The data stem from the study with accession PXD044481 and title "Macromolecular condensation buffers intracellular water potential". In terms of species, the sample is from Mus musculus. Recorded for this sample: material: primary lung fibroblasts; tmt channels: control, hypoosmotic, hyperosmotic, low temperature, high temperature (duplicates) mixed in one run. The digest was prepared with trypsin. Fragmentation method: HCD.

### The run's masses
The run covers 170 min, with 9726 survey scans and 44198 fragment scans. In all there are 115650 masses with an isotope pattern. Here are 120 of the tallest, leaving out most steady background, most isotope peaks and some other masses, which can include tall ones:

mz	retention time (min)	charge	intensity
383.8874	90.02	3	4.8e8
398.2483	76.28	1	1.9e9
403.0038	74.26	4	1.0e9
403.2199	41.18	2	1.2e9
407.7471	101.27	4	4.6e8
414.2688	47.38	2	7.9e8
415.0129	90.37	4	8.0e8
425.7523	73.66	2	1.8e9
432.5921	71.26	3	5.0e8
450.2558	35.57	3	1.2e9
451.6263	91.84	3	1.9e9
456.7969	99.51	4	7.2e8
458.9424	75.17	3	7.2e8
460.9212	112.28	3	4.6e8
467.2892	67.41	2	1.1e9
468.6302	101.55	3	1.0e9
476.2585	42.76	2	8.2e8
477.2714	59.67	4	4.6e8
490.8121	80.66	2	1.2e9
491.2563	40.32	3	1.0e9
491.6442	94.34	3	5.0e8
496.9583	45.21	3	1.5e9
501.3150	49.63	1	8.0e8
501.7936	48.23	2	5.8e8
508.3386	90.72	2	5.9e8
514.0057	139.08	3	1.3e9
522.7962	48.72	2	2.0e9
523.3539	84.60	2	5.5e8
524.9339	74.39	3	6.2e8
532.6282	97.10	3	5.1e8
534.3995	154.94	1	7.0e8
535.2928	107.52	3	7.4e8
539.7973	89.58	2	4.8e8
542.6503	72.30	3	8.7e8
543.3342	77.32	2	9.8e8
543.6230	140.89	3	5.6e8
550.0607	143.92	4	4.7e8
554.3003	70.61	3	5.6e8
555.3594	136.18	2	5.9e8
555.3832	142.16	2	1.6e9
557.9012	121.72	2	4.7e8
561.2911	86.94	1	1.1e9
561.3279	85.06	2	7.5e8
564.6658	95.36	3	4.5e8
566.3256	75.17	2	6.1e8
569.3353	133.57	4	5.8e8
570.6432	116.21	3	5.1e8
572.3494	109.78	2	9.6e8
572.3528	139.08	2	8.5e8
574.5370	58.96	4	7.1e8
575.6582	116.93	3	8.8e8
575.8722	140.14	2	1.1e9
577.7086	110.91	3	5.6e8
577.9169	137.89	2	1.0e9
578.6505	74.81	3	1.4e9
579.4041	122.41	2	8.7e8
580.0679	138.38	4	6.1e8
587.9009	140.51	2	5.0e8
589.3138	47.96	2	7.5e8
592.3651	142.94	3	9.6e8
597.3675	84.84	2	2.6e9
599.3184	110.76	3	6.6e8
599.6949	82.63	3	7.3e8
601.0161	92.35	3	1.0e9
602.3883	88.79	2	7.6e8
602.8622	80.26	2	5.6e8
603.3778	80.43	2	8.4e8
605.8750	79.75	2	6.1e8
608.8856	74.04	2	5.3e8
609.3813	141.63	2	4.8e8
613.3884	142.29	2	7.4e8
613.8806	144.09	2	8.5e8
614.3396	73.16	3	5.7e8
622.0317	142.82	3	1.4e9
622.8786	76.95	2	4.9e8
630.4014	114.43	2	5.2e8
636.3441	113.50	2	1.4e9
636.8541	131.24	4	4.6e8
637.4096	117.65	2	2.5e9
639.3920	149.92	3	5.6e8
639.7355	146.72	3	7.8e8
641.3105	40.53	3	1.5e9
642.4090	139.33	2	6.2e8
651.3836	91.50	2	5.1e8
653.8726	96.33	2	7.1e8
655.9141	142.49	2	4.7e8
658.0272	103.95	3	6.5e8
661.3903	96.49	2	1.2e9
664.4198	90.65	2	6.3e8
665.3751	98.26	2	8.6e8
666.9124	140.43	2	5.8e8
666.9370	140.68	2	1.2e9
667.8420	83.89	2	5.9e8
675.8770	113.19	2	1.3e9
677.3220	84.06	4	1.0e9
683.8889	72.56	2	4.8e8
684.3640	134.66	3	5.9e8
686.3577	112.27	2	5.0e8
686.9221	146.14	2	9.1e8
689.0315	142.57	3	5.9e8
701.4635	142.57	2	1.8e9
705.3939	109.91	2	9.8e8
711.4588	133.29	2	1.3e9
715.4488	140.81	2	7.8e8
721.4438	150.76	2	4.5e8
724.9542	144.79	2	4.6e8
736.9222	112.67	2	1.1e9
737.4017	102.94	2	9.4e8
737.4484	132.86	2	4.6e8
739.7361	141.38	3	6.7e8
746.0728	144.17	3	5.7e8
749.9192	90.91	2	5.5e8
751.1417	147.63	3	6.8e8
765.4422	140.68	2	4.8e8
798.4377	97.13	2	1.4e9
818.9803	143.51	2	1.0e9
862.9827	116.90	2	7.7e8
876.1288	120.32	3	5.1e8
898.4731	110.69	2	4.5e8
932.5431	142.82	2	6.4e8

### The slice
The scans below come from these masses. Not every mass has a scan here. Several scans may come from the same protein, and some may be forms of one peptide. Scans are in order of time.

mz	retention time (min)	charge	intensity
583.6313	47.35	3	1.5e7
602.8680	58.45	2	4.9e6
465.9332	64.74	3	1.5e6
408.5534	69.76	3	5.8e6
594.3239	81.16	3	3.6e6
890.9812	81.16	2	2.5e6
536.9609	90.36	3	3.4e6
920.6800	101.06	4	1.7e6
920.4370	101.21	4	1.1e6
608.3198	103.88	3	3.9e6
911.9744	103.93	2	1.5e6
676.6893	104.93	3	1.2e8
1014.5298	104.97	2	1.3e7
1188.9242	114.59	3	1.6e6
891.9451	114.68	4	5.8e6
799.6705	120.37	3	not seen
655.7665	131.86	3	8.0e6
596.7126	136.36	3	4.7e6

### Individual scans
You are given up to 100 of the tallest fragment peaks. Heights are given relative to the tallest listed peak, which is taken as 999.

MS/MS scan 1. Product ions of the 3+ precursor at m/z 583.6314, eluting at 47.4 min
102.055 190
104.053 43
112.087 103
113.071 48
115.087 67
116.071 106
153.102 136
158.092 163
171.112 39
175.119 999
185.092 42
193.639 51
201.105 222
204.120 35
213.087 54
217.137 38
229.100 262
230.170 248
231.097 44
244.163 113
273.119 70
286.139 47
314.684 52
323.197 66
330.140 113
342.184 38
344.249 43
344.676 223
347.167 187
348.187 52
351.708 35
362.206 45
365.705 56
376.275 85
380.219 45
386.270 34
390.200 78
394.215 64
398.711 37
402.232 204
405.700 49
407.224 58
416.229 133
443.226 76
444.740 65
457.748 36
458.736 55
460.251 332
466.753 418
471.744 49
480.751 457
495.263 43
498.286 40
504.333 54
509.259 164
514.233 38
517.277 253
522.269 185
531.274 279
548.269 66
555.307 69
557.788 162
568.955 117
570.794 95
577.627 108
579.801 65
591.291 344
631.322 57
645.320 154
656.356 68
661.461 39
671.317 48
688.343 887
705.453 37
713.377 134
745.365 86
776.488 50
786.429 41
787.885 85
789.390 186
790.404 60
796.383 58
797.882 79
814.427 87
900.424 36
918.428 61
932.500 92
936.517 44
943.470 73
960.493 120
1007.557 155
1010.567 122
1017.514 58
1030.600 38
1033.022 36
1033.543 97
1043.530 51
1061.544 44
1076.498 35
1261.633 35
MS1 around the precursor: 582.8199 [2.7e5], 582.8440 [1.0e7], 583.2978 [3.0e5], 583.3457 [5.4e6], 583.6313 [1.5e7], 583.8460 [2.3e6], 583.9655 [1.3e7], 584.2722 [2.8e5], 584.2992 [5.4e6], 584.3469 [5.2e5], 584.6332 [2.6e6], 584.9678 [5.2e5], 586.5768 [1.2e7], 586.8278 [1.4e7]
Fragment ions:
- 102.055: imm. E
- 104.053: imm. M
- 112.087: imm. R-NH3
- 158.092: y(1)-NH3
- 171.112: int(IG)
- 175.119: y(1)
- 193.639: b(1)^2
- 201.105: int(PM-CO)
- 213.087: int(TE-H2O)
- 229.100: int(PM)
- 230.170: tag ion
- 231.097: int(TE)
- 273.119: y(2)-NH3
- 286.139: int(IGD)
- 330.140: y(3)-NH3
- 342.184: int(PMI)
- 344.676: y(6)^2
- 347.167: y(3)
- 365.705: b(5)^2
- 386.270: b(1)
- 407.224: b(6)-H2O^2
- 416.229: b(6)^2
- 443.226: y(4)-NH3
- 460.251: y(4)
- 471.744: b(7)-H2O^2
- 480.751: b(7)^2
- 498.286: b(2)-NH3
- 514.233: int(PMIGD)
- 522.269: b(8)-H2O^2
- 531.274: b(8)^2
- 555.307: b(3)-NH3
- 570.794: b(9)-H2O^2
- 577.627: prec-H2O^3
- 579.801: b(9)^2
- 591.291: y(5)
- 645.320: b(10)^2
- 656.356: b(4)-NH3
- 671.317: y(6)-NH3
- 688.343: y(6)
- 713.377: b(5)-NH3
- 787.885: b(13)^2
- 789.390: y(7)
- 814.427: b(6)-NH3
- 900.424: y(8)-H2O
- 918.428: y(8)
- 932.500: a(7)
- 943.470: b(7)-NH3
- 960.493: b(7)
- 1033.543: a(8)
- 1043.530: b(8)-H2O
- 1061.544: b(8)
- 1076.498: y(10)
Top hit: (tmt)-REGTGTETPMIGDR [99%]
Source protein: Peptidyl-prolyl cis-trans isomerase FKBP4 (Fkbp4, P30416)

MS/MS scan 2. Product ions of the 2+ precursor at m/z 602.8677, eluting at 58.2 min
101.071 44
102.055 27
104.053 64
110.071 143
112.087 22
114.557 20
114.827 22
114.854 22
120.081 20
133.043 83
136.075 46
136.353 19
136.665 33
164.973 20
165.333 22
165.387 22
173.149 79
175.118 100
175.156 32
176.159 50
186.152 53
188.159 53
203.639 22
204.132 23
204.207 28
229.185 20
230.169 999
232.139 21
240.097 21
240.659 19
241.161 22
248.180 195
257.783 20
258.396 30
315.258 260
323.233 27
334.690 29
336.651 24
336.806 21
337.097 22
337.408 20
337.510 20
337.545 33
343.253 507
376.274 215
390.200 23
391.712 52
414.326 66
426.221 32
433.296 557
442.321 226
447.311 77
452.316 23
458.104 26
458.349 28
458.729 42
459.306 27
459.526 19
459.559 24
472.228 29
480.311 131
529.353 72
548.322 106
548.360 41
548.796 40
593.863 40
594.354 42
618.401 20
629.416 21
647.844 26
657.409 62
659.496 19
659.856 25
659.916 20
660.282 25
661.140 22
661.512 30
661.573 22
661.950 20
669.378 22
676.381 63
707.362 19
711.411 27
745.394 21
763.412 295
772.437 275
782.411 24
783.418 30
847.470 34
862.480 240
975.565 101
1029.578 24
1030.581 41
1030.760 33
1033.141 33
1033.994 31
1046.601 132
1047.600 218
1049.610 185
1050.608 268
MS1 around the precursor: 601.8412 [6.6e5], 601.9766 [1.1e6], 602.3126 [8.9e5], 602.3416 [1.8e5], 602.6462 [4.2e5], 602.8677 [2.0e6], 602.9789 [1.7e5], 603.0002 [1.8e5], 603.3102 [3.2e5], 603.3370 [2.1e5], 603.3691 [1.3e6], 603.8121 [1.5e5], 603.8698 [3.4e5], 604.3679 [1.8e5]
Fragment ions:
- 101.071: imm. Q
- 230.169: tag ion
- 315.258: a(1)
- 343.253: b(1)
- 376.274: y(1)
- 414.326: a(2)
- 433.296: y(2)
- 442.321: b(2)
- 529.353: b(3)
- 548.322: y(3)
- 593.863: prec-H2O^2
- 594.354: prec-NH3^2
- 629.416: a(4)
- 657.409: b(4)
- 676.381: y(4)
- 763.412: y(5)
- 772.437: b(5)
- 862.480: y(6)
Top hit: (tmt)-LVSQDGK(tmt) [99%]
Source protein: Nucleolin (Ncl, P09405)

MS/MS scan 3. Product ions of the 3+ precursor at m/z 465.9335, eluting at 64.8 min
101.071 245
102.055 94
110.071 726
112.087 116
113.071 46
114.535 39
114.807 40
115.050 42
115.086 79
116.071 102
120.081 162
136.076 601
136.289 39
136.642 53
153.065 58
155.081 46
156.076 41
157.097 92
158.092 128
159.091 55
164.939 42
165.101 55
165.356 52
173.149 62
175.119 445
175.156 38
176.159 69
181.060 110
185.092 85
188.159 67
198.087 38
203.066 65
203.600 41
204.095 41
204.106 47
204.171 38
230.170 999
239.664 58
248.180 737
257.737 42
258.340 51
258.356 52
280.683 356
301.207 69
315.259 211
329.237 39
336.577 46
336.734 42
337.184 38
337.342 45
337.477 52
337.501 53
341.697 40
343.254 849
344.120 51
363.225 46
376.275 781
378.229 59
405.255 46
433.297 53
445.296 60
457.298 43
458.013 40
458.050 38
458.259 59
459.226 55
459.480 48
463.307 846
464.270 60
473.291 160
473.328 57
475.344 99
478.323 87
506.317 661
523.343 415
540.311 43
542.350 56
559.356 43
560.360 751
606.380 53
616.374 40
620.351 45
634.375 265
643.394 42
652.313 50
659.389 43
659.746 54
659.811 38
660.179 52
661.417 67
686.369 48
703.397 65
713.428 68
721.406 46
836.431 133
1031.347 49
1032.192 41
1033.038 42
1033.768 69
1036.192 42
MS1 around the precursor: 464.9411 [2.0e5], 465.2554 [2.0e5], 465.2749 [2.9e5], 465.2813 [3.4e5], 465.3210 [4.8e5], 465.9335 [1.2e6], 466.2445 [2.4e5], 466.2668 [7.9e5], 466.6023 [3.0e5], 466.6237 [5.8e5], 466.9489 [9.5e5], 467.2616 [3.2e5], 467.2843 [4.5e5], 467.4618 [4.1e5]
Fragment ions:
- 101.071: imm. Q
- 136.076: imm. Y
- 157.097: int(PS-CO)
- 185.092: int(PS)
- 203.066: int(SD)
- 230.170: tag ion
- 280.683: y(3)^2
- 315.259: a(1)
- 343.254: b(1)
- 376.275: y(1)
- 445.296: y(2)-H2O
- 463.307: y(2)
- 478.323: a(2)
- 506.317: b(2)
- 542.350: y(3)-H2O
- 560.360: y(3)
- 606.380: a(3)
- 634.375: b(3)
- 703.397: b(4)-H2O
- 721.406: b(4)
- 836.431: b(5)
Top hit: (tmt)-LYQSDPSK(tmt) [99%]
Source protein: Alpha-mannosidase 2 (Man2a1, P27046)

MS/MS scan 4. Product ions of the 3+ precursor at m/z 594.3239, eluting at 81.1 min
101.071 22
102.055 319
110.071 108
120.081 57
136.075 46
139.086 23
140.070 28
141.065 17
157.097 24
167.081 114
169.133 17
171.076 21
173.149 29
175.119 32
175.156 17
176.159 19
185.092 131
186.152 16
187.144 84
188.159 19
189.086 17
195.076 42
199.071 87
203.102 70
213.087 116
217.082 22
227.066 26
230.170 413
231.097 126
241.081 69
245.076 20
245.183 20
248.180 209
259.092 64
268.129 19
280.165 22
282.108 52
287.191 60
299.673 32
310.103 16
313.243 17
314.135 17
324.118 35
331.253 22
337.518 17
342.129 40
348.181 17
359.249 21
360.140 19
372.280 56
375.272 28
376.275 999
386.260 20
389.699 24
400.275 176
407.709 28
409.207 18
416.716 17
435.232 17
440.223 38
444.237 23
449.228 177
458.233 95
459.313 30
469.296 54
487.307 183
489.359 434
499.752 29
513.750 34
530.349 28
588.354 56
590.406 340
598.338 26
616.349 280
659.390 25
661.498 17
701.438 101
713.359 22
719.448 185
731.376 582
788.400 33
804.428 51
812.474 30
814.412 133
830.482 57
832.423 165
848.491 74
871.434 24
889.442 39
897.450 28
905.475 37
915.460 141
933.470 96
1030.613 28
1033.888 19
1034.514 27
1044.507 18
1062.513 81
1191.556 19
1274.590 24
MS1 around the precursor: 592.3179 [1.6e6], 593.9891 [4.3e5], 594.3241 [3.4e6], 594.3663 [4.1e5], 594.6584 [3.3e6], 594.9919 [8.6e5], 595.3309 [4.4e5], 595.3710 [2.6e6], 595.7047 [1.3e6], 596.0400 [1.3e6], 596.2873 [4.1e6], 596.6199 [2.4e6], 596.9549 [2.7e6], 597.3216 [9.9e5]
Fragment ions:
- 102.055: imm. E
- 185.092: int(TT-H2O)
- 189.086: int(SE-CO)
- 199.071: int(SE-H2O)
- 203.102: int(TT)
- 213.087: int(TE-H2O)
- 217.082: int(SE)
- 227.066: int(ED-H2O)
- 230.170: tag ion
- 231.097: int(TE)
- 241.081: int(EE-H2O)
- 245.076: int(ED)
- 245.183: y(2)^2
- 259.092: int(EE)
- 287.191: b(1)
- 342.129: int(TEE-H2O)
- 359.249: y(1)-NH3
- 360.140: int(TEE)
- 372.280: a(2)
- 376.275: y(1)
- 400.275: b(2)
- 459.313: a(3)
- 469.296: b(3)-H2O
- 487.307: b(3)
- 489.359: y(2)
- 588.354: a(4)
- 590.406: y(3)
- 598.338: b(4)-H2O
- 616.349: b(4)
- 701.438: y(4)-H2O
- 713.359: b(5)-H2O
- 719.448: y(4)
- 731.376: b(5)
- 804.428: a(6)
- 814.412: b(6)-H2O
- 830.482: y(5)-H2O
- 832.423: b(6)
- 848.491: y(5)
- 905.475: a(7)
- 915.460: b(7)-H2O
- 933.470: b(7)
- 1034.514: a(8)
- 1044.507: b(8)-H2O
- 1062.513: b(8)
- 1191.556: b(9)
- 1274.590: b(10)-H2O
Top hit: (tmt)-GLSEDTTEETLK(tmt) [99%]
Source protein: Nucleolin (Ncl, P09405)

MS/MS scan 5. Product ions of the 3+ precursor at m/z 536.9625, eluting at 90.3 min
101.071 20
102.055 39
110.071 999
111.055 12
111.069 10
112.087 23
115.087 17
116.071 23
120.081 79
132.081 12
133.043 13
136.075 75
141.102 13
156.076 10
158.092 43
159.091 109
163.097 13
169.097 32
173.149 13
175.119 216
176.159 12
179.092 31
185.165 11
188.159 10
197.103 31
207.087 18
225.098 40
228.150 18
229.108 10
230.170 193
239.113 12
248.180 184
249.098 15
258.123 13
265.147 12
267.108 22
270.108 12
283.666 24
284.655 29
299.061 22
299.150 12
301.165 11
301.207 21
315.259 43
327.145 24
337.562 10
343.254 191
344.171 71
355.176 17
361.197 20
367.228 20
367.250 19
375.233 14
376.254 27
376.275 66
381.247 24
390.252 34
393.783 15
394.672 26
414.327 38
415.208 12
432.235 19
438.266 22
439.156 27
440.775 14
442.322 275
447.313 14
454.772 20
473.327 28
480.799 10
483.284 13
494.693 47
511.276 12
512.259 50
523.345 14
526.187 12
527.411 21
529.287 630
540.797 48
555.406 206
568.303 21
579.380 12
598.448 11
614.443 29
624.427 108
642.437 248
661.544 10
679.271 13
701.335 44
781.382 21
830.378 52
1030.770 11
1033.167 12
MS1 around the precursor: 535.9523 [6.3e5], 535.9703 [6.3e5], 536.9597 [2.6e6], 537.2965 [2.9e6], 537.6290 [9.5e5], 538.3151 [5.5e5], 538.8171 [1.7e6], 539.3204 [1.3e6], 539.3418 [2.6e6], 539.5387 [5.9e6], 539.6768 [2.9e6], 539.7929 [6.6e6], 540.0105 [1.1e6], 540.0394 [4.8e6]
Fragment ions:
- 102.055: imm. E
- 110.071: imm. H
- 112.087: imm. R-NH3
- 141.102: int(PA-CO)
- 158.092: y(1)-NH3
- 159.091: imm. W
- 169.097: int(PA)
- 175.119: y(1)
- 197.103: int(SH-CO)
- 207.087: int(SH-H2O)
- 225.098: int(SH)
- 230.170: tag ion
- 239.113: int(HE-CO)
- 249.098: int(HE-H2O)
- 258.123: int(AW)
- 265.147: y(4)^2
- 267.108: int(HE)
- 270.108: int(GDP)
- 315.259: a(1)
- 343.254: b(1)
- 344.171: y(2)-NH3
- 355.176: int(PAW)
- 361.197: y(2)
- 381.247: b(5)-H2O^2
- 390.252: b(5)^2
- 414.327: a(2)
- 415.208: y(3)-NH3
- 432.235: y(3)
- 439.156: int(HEGD)
- 442.322: b(2)
- 454.772: b(6)^2
- 483.284: b(7)^2
- 511.276: y(4)-H2O
- 512.259: y(4)-NH3
- 527.411: a(3)
- 529.287: y(4)
- 540.797: b(8)^2
- 555.406: b(3)
- 614.443: a(4)
- 624.427: b(4)-H2O
- 642.437: b(4)
- 701.335: y(6)
- 830.378: y(7)
Top hit: (tmt)-LVISHEGDPAWR [99%]
Source protein: Pecanex-like protein 3 (Pcnx3, Q8VI59)

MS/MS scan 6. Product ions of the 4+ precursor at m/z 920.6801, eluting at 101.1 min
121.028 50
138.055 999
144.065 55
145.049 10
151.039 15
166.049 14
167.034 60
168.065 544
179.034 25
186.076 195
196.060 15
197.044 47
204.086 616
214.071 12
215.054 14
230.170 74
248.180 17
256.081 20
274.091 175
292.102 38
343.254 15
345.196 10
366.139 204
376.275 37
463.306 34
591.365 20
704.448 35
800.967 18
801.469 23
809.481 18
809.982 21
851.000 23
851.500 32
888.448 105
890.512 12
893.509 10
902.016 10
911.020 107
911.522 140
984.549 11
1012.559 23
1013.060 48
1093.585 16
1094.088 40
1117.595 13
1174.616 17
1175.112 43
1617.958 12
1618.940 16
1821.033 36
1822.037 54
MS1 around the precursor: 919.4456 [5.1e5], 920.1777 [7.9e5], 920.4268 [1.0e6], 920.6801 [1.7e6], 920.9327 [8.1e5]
Fragment ions:
- 138.055: HexNAc fragment oxonium
- 144.065: HexNAc fragment oxonium
- 168.065: HexNAc-2H2O oxonium
- 186.076: HexNAc-H2O oxonium
- 204.086: HexNAc oxonium
- 230.170: tag ion
- 343.254: b(1)
- 366.139: HexHexNAc oxonium
- 376.275: y(1)
- 463.306: y(2)
- 591.365: y(3)
- 704.448: y(4)
- 801.469: y(5)-H2O
- 809.481: Y0^2
- 809.982: Y0^2+i
- 890.512: y(6)
- 911.020: Y1^2
- 911.522: Y1^2+i
- 1012.559: Y2^2
- 1013.060: Y2^2+i
- 1093.585: Y3^2
- 1094.088: Y3^2+i
- 1174.616: Y4^2
- 1175.112: Y4^2+i
- 1617.958: Y0
- 1821.033: Y1
- 1822.037: Y1+i
Top hit: (tmt)-LNASIADLQSK(tmt) with an N-glycan of about 2061 Da, composition not settled, taking the precursor as the M+1 isotope peak [90%]
Source protein: Laminin subunit alpha-5 (Lama5, Q61001)

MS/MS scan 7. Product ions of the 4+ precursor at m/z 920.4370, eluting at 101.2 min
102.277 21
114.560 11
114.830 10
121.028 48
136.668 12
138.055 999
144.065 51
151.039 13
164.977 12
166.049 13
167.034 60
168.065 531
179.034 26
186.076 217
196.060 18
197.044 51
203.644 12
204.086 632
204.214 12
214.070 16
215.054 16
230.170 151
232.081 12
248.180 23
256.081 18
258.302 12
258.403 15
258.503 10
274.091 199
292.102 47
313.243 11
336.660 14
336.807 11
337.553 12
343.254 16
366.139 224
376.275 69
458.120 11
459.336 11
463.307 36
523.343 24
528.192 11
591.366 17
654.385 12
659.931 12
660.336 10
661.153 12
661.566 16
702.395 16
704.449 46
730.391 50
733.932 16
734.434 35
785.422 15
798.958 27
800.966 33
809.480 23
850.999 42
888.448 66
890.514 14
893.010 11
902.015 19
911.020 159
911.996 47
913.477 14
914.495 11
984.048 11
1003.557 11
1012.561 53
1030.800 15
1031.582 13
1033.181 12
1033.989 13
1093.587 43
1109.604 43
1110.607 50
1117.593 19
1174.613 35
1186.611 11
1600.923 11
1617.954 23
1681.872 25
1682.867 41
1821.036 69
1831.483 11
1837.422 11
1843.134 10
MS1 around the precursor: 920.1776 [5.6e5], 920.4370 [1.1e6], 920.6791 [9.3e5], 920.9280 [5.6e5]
Fragment ions:
- 138.055: HexNAc fragment oxonium
- 144.065: HexNAc fragment oxonium
- 168.065: HexNAc-2H2O oxonium
- 186.076: HexNAc-H2O oxonium
- 204.086: HexNAc oxonium
- 230.170: tag ion
- 343.254: b(1)
- 366.139: HexHexNAc oxonium
- 376.275: y(1)
- 463.307: y(2)
- 528.192: Hex2HexNAc oxonium
- 591.366: y(3)
- 704.449: y(4)
- 809.480: Y0^2
- 890.514: y(6)
- 911.020: Y1^2
- 984.048: Y1+Fuc^2
- 1012.561: Y2^2
- 1093.587: Y3^2
- 1174.613: Y4^2
- 1617.954: Y0
- 1821.036: Y1
Top hit: (tmt)-LNASIADLQSK(tmt) plus an N-glycan near 2061 Da; its composition is open [90%]
Source protein: Laminin subunit alpha-5 (Lama5, Q61001)

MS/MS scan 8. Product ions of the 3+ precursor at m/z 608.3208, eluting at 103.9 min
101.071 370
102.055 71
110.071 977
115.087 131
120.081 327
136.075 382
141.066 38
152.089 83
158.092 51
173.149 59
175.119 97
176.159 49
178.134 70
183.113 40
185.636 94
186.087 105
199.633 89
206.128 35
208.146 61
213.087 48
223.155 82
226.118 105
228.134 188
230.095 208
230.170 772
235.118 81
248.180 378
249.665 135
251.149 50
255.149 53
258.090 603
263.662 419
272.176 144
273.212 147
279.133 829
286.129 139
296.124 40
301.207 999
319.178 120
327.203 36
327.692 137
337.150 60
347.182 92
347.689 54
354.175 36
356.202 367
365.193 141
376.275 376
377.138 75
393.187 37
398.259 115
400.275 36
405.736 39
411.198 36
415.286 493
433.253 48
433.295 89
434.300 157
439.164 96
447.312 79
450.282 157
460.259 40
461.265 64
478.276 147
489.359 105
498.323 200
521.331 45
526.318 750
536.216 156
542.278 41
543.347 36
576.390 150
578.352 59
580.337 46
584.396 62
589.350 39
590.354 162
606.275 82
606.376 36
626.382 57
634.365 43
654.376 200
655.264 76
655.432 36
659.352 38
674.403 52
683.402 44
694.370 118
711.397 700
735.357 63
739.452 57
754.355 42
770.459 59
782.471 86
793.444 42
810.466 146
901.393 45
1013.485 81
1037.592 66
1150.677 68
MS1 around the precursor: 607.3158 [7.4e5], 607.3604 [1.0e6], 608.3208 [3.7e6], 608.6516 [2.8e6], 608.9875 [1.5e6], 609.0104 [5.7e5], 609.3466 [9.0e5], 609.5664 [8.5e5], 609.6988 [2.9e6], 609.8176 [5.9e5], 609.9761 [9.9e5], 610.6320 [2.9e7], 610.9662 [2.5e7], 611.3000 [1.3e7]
Fragment ions:
- 101.071: imm. Q
- 110.071: imm. H
- 136.075: imm. Y
- 230.170: tag ion
- 273.212: a(1)
- 279.133: y(2)
- 301.207: b(1)
- 327.203: int(VLN)
- 354.175: int(PQQ)
- 365.193: int(NLH)
- 398.259: b(2)
- 411.198: int(PQQG)
- 439.164: y(3)
- 478.276: int(LNLH)
- 498.323: a(3)
- 526.318: b(3)
- 536.216: y(4)
- 626.382: a(4)
- 654.376: b(4)
- 683.402: a(5)
- 694.370: b(5)-NH3
- 711.397: b(5)
- 782.471: a(6)
- 793.444: b(6)-NH3
- 810.466: b(6)
- 1013.485: y(8)
- 1037.592: b(8)
- 1150.677: b(9)
Top hit: (tmt)-APQQGVLNLHPC(cam)PY [99%]
Source protein: Laminin subunit alpha-5 (Lama5, Q61001)

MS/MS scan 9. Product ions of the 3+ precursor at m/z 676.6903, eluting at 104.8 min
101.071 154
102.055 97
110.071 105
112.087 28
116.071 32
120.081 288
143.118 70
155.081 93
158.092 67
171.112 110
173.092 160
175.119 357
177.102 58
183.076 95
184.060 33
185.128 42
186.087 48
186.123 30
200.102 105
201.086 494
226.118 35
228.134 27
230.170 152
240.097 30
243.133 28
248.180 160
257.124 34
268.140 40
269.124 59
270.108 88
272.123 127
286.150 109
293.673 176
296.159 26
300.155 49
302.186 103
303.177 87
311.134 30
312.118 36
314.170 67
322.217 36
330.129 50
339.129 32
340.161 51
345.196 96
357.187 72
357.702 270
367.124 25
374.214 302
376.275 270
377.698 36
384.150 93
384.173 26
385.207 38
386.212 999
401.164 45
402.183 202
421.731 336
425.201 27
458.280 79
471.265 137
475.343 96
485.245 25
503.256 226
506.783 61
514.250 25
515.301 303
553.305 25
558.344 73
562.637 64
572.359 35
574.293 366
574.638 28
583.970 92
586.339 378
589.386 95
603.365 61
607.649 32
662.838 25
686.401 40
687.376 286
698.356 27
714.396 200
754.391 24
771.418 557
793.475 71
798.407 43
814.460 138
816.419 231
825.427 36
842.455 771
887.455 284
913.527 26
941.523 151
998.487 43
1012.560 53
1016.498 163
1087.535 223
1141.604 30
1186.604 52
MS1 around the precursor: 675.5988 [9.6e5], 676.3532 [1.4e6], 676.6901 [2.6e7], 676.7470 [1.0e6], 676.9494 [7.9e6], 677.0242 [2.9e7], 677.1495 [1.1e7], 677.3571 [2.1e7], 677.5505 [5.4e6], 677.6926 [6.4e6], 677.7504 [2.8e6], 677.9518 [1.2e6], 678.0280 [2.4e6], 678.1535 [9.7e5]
Fragment ions:
- 101.071: imm. Q
- 102.055: imm. E
- 112.087: imm. R-NH3
- 143.118: int(LG-CO)
- 158.092: y(1)-NH3
- 171.112: int(LG)
- 173.092: int(AE-CO)
- 175.119: y(1)
- 183.076: int(AE-H2O)
- 185.128: int(LA)
- 186.087: int(QG)
- 200.102: int(AQ)
- 201.086: int(AE)
- 228.134: int(GAV)
- 230.170: tag ion
- 243.133: int(EL)
- 257.124: int(GAQ)
- 272.123: int(AEA)
- 286.150: y(2)-NH3
- 296.159: int(AEL-H2O)
- 300.155: int(VAE)
- 303.177: y(2)
- 312.118: int(EAE-H2O)
- 314.170: int(AEL)
- 330.129: int(EAE)
- 345.196: b(1)
- 357.187: y(3)-NH3
- 374.214: y(3)
- 385.207: int(AELA)
- 401.164: int(AEAE)
- 458.280: b(2)
- 485.245: y(4)-H2O
- 503.256: y(4)
- 515.301: b(3)
- 558.344: a(4)
- 574.293: y(5)
- 586.339: b(4)
- 686.401: a(5)
- 687.376: y(6)
- 714.396: b(5)
- 754.391: b(6)-NH3
- 771.418: b(6)
- 798.407: y(7)-H2O
- 814.460: a(7)
- 816.419: y(7)
- 825.427: b(7)-NH3
- 842.455: b(7)
- 887.455: y(8)
- 913.527: a(8)
- 941.523: b(8)
- 998.487: y(9)-H2O
- 1012.560: b(9)
- 1016.498: y(9)
- 1087.535: y(10)
- 1141.604: b(10)
- 1186.604: y(11)
Top hit: (tmt)-DLGAQGAVAEAELAEAQR [99%]
Source protein: Laminin subunit alpha-5 (Lama5, Q61001)

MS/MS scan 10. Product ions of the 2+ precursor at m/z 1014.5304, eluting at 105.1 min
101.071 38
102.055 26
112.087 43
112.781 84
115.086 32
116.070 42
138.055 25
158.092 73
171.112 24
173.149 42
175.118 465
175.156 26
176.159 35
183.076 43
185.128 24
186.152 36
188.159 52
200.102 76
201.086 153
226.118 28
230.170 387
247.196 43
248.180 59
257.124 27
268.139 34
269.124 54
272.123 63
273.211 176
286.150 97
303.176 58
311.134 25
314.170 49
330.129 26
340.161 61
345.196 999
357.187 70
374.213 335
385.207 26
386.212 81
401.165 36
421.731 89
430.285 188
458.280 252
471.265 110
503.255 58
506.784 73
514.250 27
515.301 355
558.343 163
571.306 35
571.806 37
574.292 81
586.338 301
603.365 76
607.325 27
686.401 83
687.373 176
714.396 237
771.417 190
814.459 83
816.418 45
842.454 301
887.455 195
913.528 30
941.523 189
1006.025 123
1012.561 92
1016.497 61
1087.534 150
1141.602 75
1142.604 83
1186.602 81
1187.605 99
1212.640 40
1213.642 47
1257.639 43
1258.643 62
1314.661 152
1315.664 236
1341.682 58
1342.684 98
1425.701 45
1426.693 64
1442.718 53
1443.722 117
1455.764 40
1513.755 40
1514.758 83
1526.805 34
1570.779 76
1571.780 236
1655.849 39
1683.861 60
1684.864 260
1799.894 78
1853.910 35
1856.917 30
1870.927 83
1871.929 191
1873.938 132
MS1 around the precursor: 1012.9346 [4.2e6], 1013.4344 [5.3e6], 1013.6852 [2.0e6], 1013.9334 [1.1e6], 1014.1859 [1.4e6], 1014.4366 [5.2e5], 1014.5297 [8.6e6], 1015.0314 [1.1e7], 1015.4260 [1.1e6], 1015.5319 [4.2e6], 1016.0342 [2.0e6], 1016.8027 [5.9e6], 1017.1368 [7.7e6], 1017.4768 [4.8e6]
The same neutral mass as scan 9, at another charge and at about the same time. Shared peaks include that scan's y(4), y(5), y(6), y(7), y(8), y(9), y(10) and y(11).
Fragment ions:
- 101.071: imm. Q
- 102.055: imm. E
- 112.087: imm. R-NH3
- 158.092: y(1)-NH3
- 171.112: int(LG)
- 175.118: y(1)
- 183.076: int(AE-H2O)
- 185.128: int(LA)
- 200.102: int(AQ)
- 201.086: int(AE)
- 230.170: tag ion
- 257.124: int(GAQ)
- 272.123: int(AEA)
- 286.150: y(2)-NH3
- 303.176: y(2)
- 314.170: int(AEL)
- 330.129: int(EAE)
- 345.196: b(1)
- 357.187: y(3)-NH3
- 374.213: y(3)
- 385.207: int(AELA)
- 401.165: int(AEAE)
- 430.285: a(2)
- 458.280: b(2)
- 503.255: y(4)
- 515.301: b(3)
- 558.343: a(4)
- 574.292: y(5)
- 586.338: b(4)
- 686.401: a(5)
- 687.373: y(6)
- 714.396: b(5)
- 771.417: b(6)
- 814.459: a(7)
- 816.418: y(7)
- 842.454: b(7)
- 887.455: y(8)
- 913.528: a(8)
- 941.523: b(8)
- 1012.561: b(9)
- 1016.497: y(9)
- 1087.534: y(10)
- 1141.602: b(10)
- 1142.604: b(10)+i
- 1186.602: y(11)
- 1187.605: y(11)+i
- 1212.640: b(11)
- 1213.642: b(11)+i
- 1257.639: y(12)
- 1258.643: y(12)+i
- 1314.661: y(13)
- 1315.664: y(13)+i
- 1341.682: b(12)
- 1425.701: y(14)-NH3
- 1426.693: y(14)-NH3+i
- 1442.718: y(14)
- 1513.755: y(15)
- 1570.779: y(16)
- 1683.861: y(17)
Top hit: (tmt)-DLGAQGAVAEAELAEAQR [99%]
Source protein: Laminin subunit alpha-5 (Lama5, Q61001)

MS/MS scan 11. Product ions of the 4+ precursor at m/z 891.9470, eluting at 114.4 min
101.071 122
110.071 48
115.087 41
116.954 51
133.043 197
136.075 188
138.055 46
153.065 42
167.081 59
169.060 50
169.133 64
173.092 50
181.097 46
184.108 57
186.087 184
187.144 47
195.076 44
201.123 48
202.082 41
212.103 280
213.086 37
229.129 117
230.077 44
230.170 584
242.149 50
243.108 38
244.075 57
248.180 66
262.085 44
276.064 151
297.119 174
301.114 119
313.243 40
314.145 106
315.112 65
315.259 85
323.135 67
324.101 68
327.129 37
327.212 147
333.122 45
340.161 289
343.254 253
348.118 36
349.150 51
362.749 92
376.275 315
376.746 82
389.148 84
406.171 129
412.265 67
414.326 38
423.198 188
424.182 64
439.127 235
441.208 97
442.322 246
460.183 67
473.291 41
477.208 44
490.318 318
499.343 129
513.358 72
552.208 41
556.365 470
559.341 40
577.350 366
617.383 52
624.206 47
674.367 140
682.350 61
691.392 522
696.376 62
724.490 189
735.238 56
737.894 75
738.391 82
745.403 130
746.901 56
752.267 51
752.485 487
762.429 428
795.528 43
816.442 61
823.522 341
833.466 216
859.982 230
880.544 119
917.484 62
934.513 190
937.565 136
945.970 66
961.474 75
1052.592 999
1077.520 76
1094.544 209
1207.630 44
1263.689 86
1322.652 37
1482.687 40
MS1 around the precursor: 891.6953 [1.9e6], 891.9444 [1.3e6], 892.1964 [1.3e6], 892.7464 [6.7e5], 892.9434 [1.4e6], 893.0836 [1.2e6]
Fragment ions:
- 101.071: imm. Q
- 133.043: imm. C(cam)
- 136.075: imm. Y
- 173.092: int(TA)
- 184.108: int(PN-CO)
- 186.087: int(QG)
- 202.082: int(NS)
- 212.103: int(PN)
- 213.086: int(DP)
- 230.077: int(GGD)
- 230.170: tag ion
- 242.149: int(IQ)
- 243.108: int(NQ)
- 244.075: int(C(cam)T-H2O)
- 262.085: int(C(cam)T)
- 276.064: int(C(cam)D)
- 301.114: int(AGGD)
- 314.145: int(QGQ)
- 315.112: int(C(cam)TA-H2O)
- 315.259: a(1)
- 324.101: int(YC(cam))
- 327.129: int(DPN)
- 333.122: int(C(cam)TA)
- 340.161: int(PNQ)
- 343.254: b(1)
- 349.150: int(GQY)
- 376.275: y(1)
- 389.148: int(C(cam)DI)
- 414.326: a(2)
- 439.127: int(YC(cam)D)
- 441.208: int(PNQT)
- 442.322: b(2)
- 473.291: y(2)-NH3
- 477.208: int(QGQY)
- 490.318: y(2)
- 499.343: b(3)
- 552.208: int(YC(cam)DI)
- 556.365: b(4)
- 559.341: y(3)-H2O
- 577.350: y(3)
- 674.367: y(4)-NH3
- 682.350: int(PNQTIQ)
- 691.392: y(4)
- 724.490: a(6)
- 745.403: y(5)-NH3
- 752.485: b(6)
- 762.429: y(5)
- 795.528: a(7)
- 816.442: y(6)-NH3
- 823.522: b(7)
- 833.466: y(6)
- 880.544: b(8)
- 917.484: y(7)-NH3
- 934.513: y(7)
- 937.565: b(9)
- 1052.592: b(10)
- 1077.520: y(8)-NH3
- 1094.544: y(8)
- 1207.630: y(9)
- 1263.689: b(12)
- 1322.652: y(10)
- 1482.687: y(11)
Top hit: (tmt)-LVGGPVAGGDPNQTIQGQYC(cam)DIC(cam)TAANSNK(tmt) as its M+1 isotope [98%]
Source protein: Laminin subunit alpha-5 (Lama5, Q61001)

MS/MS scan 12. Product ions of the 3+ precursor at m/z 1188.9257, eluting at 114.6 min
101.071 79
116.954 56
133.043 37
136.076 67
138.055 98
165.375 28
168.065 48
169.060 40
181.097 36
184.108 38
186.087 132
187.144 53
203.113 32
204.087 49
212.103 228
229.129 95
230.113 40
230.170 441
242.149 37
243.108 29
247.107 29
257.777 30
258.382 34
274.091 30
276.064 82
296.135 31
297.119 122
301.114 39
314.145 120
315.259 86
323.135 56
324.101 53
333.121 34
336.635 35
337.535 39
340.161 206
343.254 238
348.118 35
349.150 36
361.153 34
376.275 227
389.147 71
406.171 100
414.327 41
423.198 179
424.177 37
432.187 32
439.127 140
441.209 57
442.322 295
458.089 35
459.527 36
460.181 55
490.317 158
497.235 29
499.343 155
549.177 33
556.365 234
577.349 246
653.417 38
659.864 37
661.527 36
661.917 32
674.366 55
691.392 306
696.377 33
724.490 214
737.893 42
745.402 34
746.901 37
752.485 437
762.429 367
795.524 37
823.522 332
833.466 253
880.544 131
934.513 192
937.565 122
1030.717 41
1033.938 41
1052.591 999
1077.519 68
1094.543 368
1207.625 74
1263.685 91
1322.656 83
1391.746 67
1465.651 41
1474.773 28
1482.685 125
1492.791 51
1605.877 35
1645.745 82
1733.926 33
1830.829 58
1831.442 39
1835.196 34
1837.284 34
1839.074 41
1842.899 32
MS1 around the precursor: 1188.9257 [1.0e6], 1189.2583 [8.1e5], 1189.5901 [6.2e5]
Fragment ions:
- 101.071: imm. Q
- 133.043: imm. C(cam)
- 136.076: imm. Y
- 184.108: int(PN-CO)
- 186.087: int(QG)
- 212.103: int(PN)
- 230.113: int(QT)
- 230.170: tag ion
- 242.149: int(IQ)
- 243.108: int(NQ)
- 276.064: int(C(cam)D)
- 301.114: int(AGGD)
- 314.145: int(QGQ)
- 315.259: a(1)
- 324.101: int(YC(cam))
- 333.121: int(C(cam)TA)
- 340.161: int(PNQ)
- 343.254: b(1)
- 349.150: int(GQY)
- 376.275: y(1)
- 389.147: int(C(cam)DI)
- 414.327: a(2)
- 439.127: int(YC(cam)D)
- 441.209: int(PNQT)
- 442.322: b(2)
- 490.317: y(2)
- 497.235: int(PVAGGD)
- 499.343: b(3)
- 549.177: int(C(cam)DIC(cam))
- 556.365: b(4)
- 577.349: y(3)
- 653.417: b(5)
- 674.366: y(4)-NH3
- 691.392: y(4)
- 724.490: a(6)
- 745.402: y(5)-NH3
- 752.485: b(6)
- 762.429: y(5)
- 795.524: a(7)
- 823.522: b(7)
- 833.466: y(6)
- 880.544: b(8)
- 934.513: y(7)
- 937.565: b(9)
- 1052.591: b(10)
- 1077.519: y(8)-NH3
- 1094.543: y(8)
- 1207.625: y(9)
- 1263.685: b(12)
- 1322.656: y(10)
- 1391.746: b(13)
- 1465.651: y(11)-NH3
- 1474.773: b(14)-H2O
- 1482.685: y(11)
- 1492.791: b(14)
- 1605.877: b(15)
- 1645.745: y(12)
- 1733.926: b(16)
- 1830.829: y(14)
Top hit: (tmt)-LVGGPVAGGDPNQTIQGQYC(cam)DIC(cam)TAANSNK(tmt) as its M+1 isotope [99%]
Source protein: Laminin subunit alpha-5 (Lama5, Q61001)

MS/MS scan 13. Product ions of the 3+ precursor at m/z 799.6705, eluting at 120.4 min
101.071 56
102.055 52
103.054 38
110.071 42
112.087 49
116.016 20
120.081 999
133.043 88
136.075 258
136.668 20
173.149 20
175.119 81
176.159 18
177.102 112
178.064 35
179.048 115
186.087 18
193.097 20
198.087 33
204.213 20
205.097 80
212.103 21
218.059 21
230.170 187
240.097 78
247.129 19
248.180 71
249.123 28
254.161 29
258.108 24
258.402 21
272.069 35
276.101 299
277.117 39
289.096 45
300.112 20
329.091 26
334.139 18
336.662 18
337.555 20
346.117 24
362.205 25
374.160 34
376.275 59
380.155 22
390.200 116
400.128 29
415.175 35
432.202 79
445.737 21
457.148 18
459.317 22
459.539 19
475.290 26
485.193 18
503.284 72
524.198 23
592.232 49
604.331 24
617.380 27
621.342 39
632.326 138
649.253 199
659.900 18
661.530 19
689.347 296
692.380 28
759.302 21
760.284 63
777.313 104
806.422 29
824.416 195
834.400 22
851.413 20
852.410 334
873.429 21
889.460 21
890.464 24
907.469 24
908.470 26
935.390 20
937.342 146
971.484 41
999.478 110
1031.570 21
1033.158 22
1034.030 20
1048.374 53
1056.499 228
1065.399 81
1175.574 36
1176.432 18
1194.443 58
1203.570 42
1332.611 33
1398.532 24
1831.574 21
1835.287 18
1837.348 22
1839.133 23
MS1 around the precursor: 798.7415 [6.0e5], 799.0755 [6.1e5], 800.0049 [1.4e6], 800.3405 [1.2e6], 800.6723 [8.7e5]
Fragment ions:
- 101.071: imm. Q
- 102.055: imm. E
- 112.087: imm. R-NH3
- 120.081: imm. F
- 133.043: imm. C(cam)
- 136.075: imm. Y
- 177.102: int(FG-CO)
- 179.048: y(1)
- 186.087: int(QG)
- 205.097: int(FG)
- 218.059: int(GC(cam))
- 230.170: tag ion
- 240.097: int(EQ-H2O)
- 249.123: int(FE-CO)
- 254.161: int(RP)
- 258.108: int(EQ)
- 276.101: y(2)
- 277.117: int(FE)
- 289.096: int(QC(cam))
- 334.139: int(GFE)
- 346.117: int(C(cam)QG)
- 362.205: a(1)
- 374.160: int(GC(cam)R)
- 390.200: b(1)
- 415.175: y(3)-NH3
- 432.202: y(3)
- 475.290: a(2)
- 503.284: b(2)
- 592.232: y(4)
- 604.331: a(3)
- 632.326: b(3)
- 649.253: y(5)
- 689.347: b(4)
- 760.284: y(6)-NH3
- 777.313: y(6)
- 824.416: a(5)
- 834.400: b(5)-H2O
- 852.410: b(5)
- 937.342: y(7)
- 971.484: a(6)
- 999.478: b(6)
- 1048.374: y(8)-NH3
- 1056.499: b(7)
- 1065.399: y(8)
- 1175.574: a(8)
- 1176.432: y(9)-H2O
- 1194.443: y(9)
- 1203.570: b(8)
- 1332.611: b(9)
- 1398.532: y(11)
Top hit: (tmt)-C(cam)LEGYFGFEQC(cam)QGC(cam)RPC(cam) [99%]
Source protein: Laminin subunit alpha-5 (Lama5, Q61001)

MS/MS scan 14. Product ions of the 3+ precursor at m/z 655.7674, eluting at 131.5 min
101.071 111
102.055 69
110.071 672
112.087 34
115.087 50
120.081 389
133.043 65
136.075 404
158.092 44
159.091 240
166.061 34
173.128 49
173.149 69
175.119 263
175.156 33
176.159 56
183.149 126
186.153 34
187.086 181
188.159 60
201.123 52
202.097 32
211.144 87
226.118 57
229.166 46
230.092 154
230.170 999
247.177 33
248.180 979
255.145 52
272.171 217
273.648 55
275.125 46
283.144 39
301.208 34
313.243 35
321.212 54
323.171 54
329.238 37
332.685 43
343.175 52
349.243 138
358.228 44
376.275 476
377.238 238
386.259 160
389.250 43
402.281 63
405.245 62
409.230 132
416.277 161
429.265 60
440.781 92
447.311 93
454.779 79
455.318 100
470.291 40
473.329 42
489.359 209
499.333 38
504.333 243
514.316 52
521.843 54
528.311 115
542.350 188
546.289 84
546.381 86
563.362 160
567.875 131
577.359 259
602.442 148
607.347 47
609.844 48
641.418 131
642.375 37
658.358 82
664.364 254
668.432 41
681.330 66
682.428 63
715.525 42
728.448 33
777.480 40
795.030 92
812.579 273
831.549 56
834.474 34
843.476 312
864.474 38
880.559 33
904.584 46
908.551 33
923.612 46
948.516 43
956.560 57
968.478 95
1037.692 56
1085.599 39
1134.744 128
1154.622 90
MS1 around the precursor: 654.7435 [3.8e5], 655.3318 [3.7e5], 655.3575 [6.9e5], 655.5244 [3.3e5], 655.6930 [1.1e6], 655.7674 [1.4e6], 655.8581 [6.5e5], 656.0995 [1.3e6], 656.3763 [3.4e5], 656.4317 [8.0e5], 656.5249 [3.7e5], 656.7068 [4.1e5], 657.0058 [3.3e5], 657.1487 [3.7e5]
Fragment ions:
- 101.071: imm. Q
- 120.081: imm. F
- 230.170: tag ion
- 323.171: int(PPQ)
- 349.243: a(1)
- 376.275: y(1)
- 377.238: b(1)
- 416.277: b(3)^2
- 489.359: y(2)
- 567.875: y(8)^2
- 577.359: b(6)^2
- 602.442: y(3)
- 682.428: b(8)^2
- 715.525: y(4)
- 777.480: int(PK(tmt)PPQ)
- 795.030: y(10)^2
- 812.579: y(5)
- 831.549: b(3)
- 923.612: y(6)-NH3
- 1037.692: y(7)
- 1134.744: y(8)
Top hit: (tmt)-FPK(tmt)PPQPIILK(tmt) [99%]
Source protein: Laminin subunit alpha-5 (Lama5, Q61001)

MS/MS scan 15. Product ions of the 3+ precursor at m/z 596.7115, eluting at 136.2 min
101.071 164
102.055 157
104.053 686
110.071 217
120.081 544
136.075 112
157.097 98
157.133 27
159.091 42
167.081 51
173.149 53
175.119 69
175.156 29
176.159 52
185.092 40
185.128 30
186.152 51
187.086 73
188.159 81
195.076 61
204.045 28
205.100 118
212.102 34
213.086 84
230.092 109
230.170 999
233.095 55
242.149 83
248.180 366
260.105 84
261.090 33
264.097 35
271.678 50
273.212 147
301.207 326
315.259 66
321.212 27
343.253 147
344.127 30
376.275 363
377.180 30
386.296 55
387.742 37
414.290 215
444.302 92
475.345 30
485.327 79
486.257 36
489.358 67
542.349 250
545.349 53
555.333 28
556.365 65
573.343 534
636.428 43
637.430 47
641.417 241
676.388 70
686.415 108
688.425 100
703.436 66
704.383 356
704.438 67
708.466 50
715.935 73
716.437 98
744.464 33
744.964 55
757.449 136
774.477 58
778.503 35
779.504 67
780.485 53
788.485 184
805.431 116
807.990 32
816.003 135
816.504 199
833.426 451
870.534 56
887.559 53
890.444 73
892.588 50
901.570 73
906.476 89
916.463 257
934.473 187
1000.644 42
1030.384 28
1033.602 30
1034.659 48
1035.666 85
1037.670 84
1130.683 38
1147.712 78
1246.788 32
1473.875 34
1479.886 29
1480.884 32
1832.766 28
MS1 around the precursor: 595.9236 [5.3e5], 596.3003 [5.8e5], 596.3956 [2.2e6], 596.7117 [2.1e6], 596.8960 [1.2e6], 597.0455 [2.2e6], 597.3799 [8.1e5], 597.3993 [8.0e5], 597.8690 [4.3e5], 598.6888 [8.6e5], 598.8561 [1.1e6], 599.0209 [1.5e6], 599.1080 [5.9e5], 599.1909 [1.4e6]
Fragment ions:
- 101.071: imm. Q
- 120.081: imm. F
- 230.170: tag ion
- 242.149: int(LAG)
- 273.212: a(1)
- 301.207: b(1)
- 376.275: y(1)
- 386.296: a(2)
- 387.742: y(5)^2
- 414.290: b(2)
- 542.349: b(3)
- 641.417: b(4)
- 686.415: y(4)-NH3
- 703.436: y(4)
- 744.464: y(11)^2
- 744.964: y(11)^2+i
- 757.449: y(5)-NH3
- 774.477: y(5)
- 788.485: b(5)
- 870.534: y(6)-NH3
- 887.559: y(6)
- 901.570: b(6)
- 1000.644: y(7)
- 1130.683: y(8)-NH3
- 1147.712: y(8)
- 1246.788: y(9)
Top hit: (tmt)-AIQVFLLAGNRK(tmt) [99%]
Source protein: Laminin subunit alpha-5 (Lama5, Q61001)
Apparently also in the isolation window: (tmt)-ALAAFLK(tmt) (2+, m/z 596.40): b(3) 485.327, y(2) 489.358, b(4) 556.365, y(3) 636.428, y(5) 778.503

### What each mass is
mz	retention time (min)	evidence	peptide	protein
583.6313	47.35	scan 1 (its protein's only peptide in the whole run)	(tmt)-REGTGTETPMIGDR	Fkbp4 (rests on one peptide)
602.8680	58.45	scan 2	(tmt)-LVSQDGK(tmt)	Ncl
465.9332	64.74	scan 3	(tmt)-LYQSDPSK(tmt)	Man2a1
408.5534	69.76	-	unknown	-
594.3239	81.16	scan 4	(tmt)-GLSEDTTEETLK(tmt)	Ncl
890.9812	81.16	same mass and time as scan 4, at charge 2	(tmt)-GLSEDTTEETLK(tmt)	Ncl
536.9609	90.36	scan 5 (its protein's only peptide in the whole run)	(tmt)-LVISHEGDPAWR	Pcnx3 (rests on one peptide)
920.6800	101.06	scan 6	(tmt)-LNASIADLQSK(tmt) carrying about 2061 Da of N-glycan of unsettled composition, taking the precursor as the M+1 isotope peak	Lama5
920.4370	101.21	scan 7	(tmt)-LNASIADLQSK(tmt) with an N-glycan of about 2061 Da, composition not settled	Lama5
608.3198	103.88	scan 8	(tmt)-APQQGVLNLHPC(cam)PY	Lama5
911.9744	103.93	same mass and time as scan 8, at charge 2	(tmt)-APQQGVLNLHPC(cam)PY	Lama5
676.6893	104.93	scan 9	(tmt)-DLGAQGAVAEAELAEAQR	Lama5
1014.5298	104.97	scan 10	(tmt)-DLGAQGAVAEAELAEAQR	Lama5
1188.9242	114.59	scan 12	(tmt)-LVGGPVAGGDPNQTIQGQYC(cam)DIC(cam)TAANSNK(tmt) as its M+1 isotope	Lama5
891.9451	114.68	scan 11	(tmt)-LVGGPVAGGDPNQTIQGQYC(cam)DIC(cam)TAANSNK(tmt) as its M+1 isotope	Lama5
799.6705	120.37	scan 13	(tmt)-C(cam)LEGYFGFEQC(cam)QGC(cam)RPC(cam)	Lama5
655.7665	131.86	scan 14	(tmt)-FPK(tmt)PPQPIILK(tmt)	Lama5
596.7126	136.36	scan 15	(tmt)-AIQVFLLAGNRK(tmt)	Lama5

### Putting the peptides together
- Scans 2 and 4: 2 peptides of Nucleolin (Ncl, P09405). These scans cover residues 423-429 and 575-586 of its 707 residues.
- Scans 6, 7, 8, 9, 10, 11, 12, 13, 14 and 15: 7 peptides of Laminin subunit alpha-5 (Lama5, Q61001). These scans cover residues 89-118, 1139-1152, 1230-1240, 2056-2072, 2210-2220, 2332-2349 and 3030-3041 of its 3718 residues.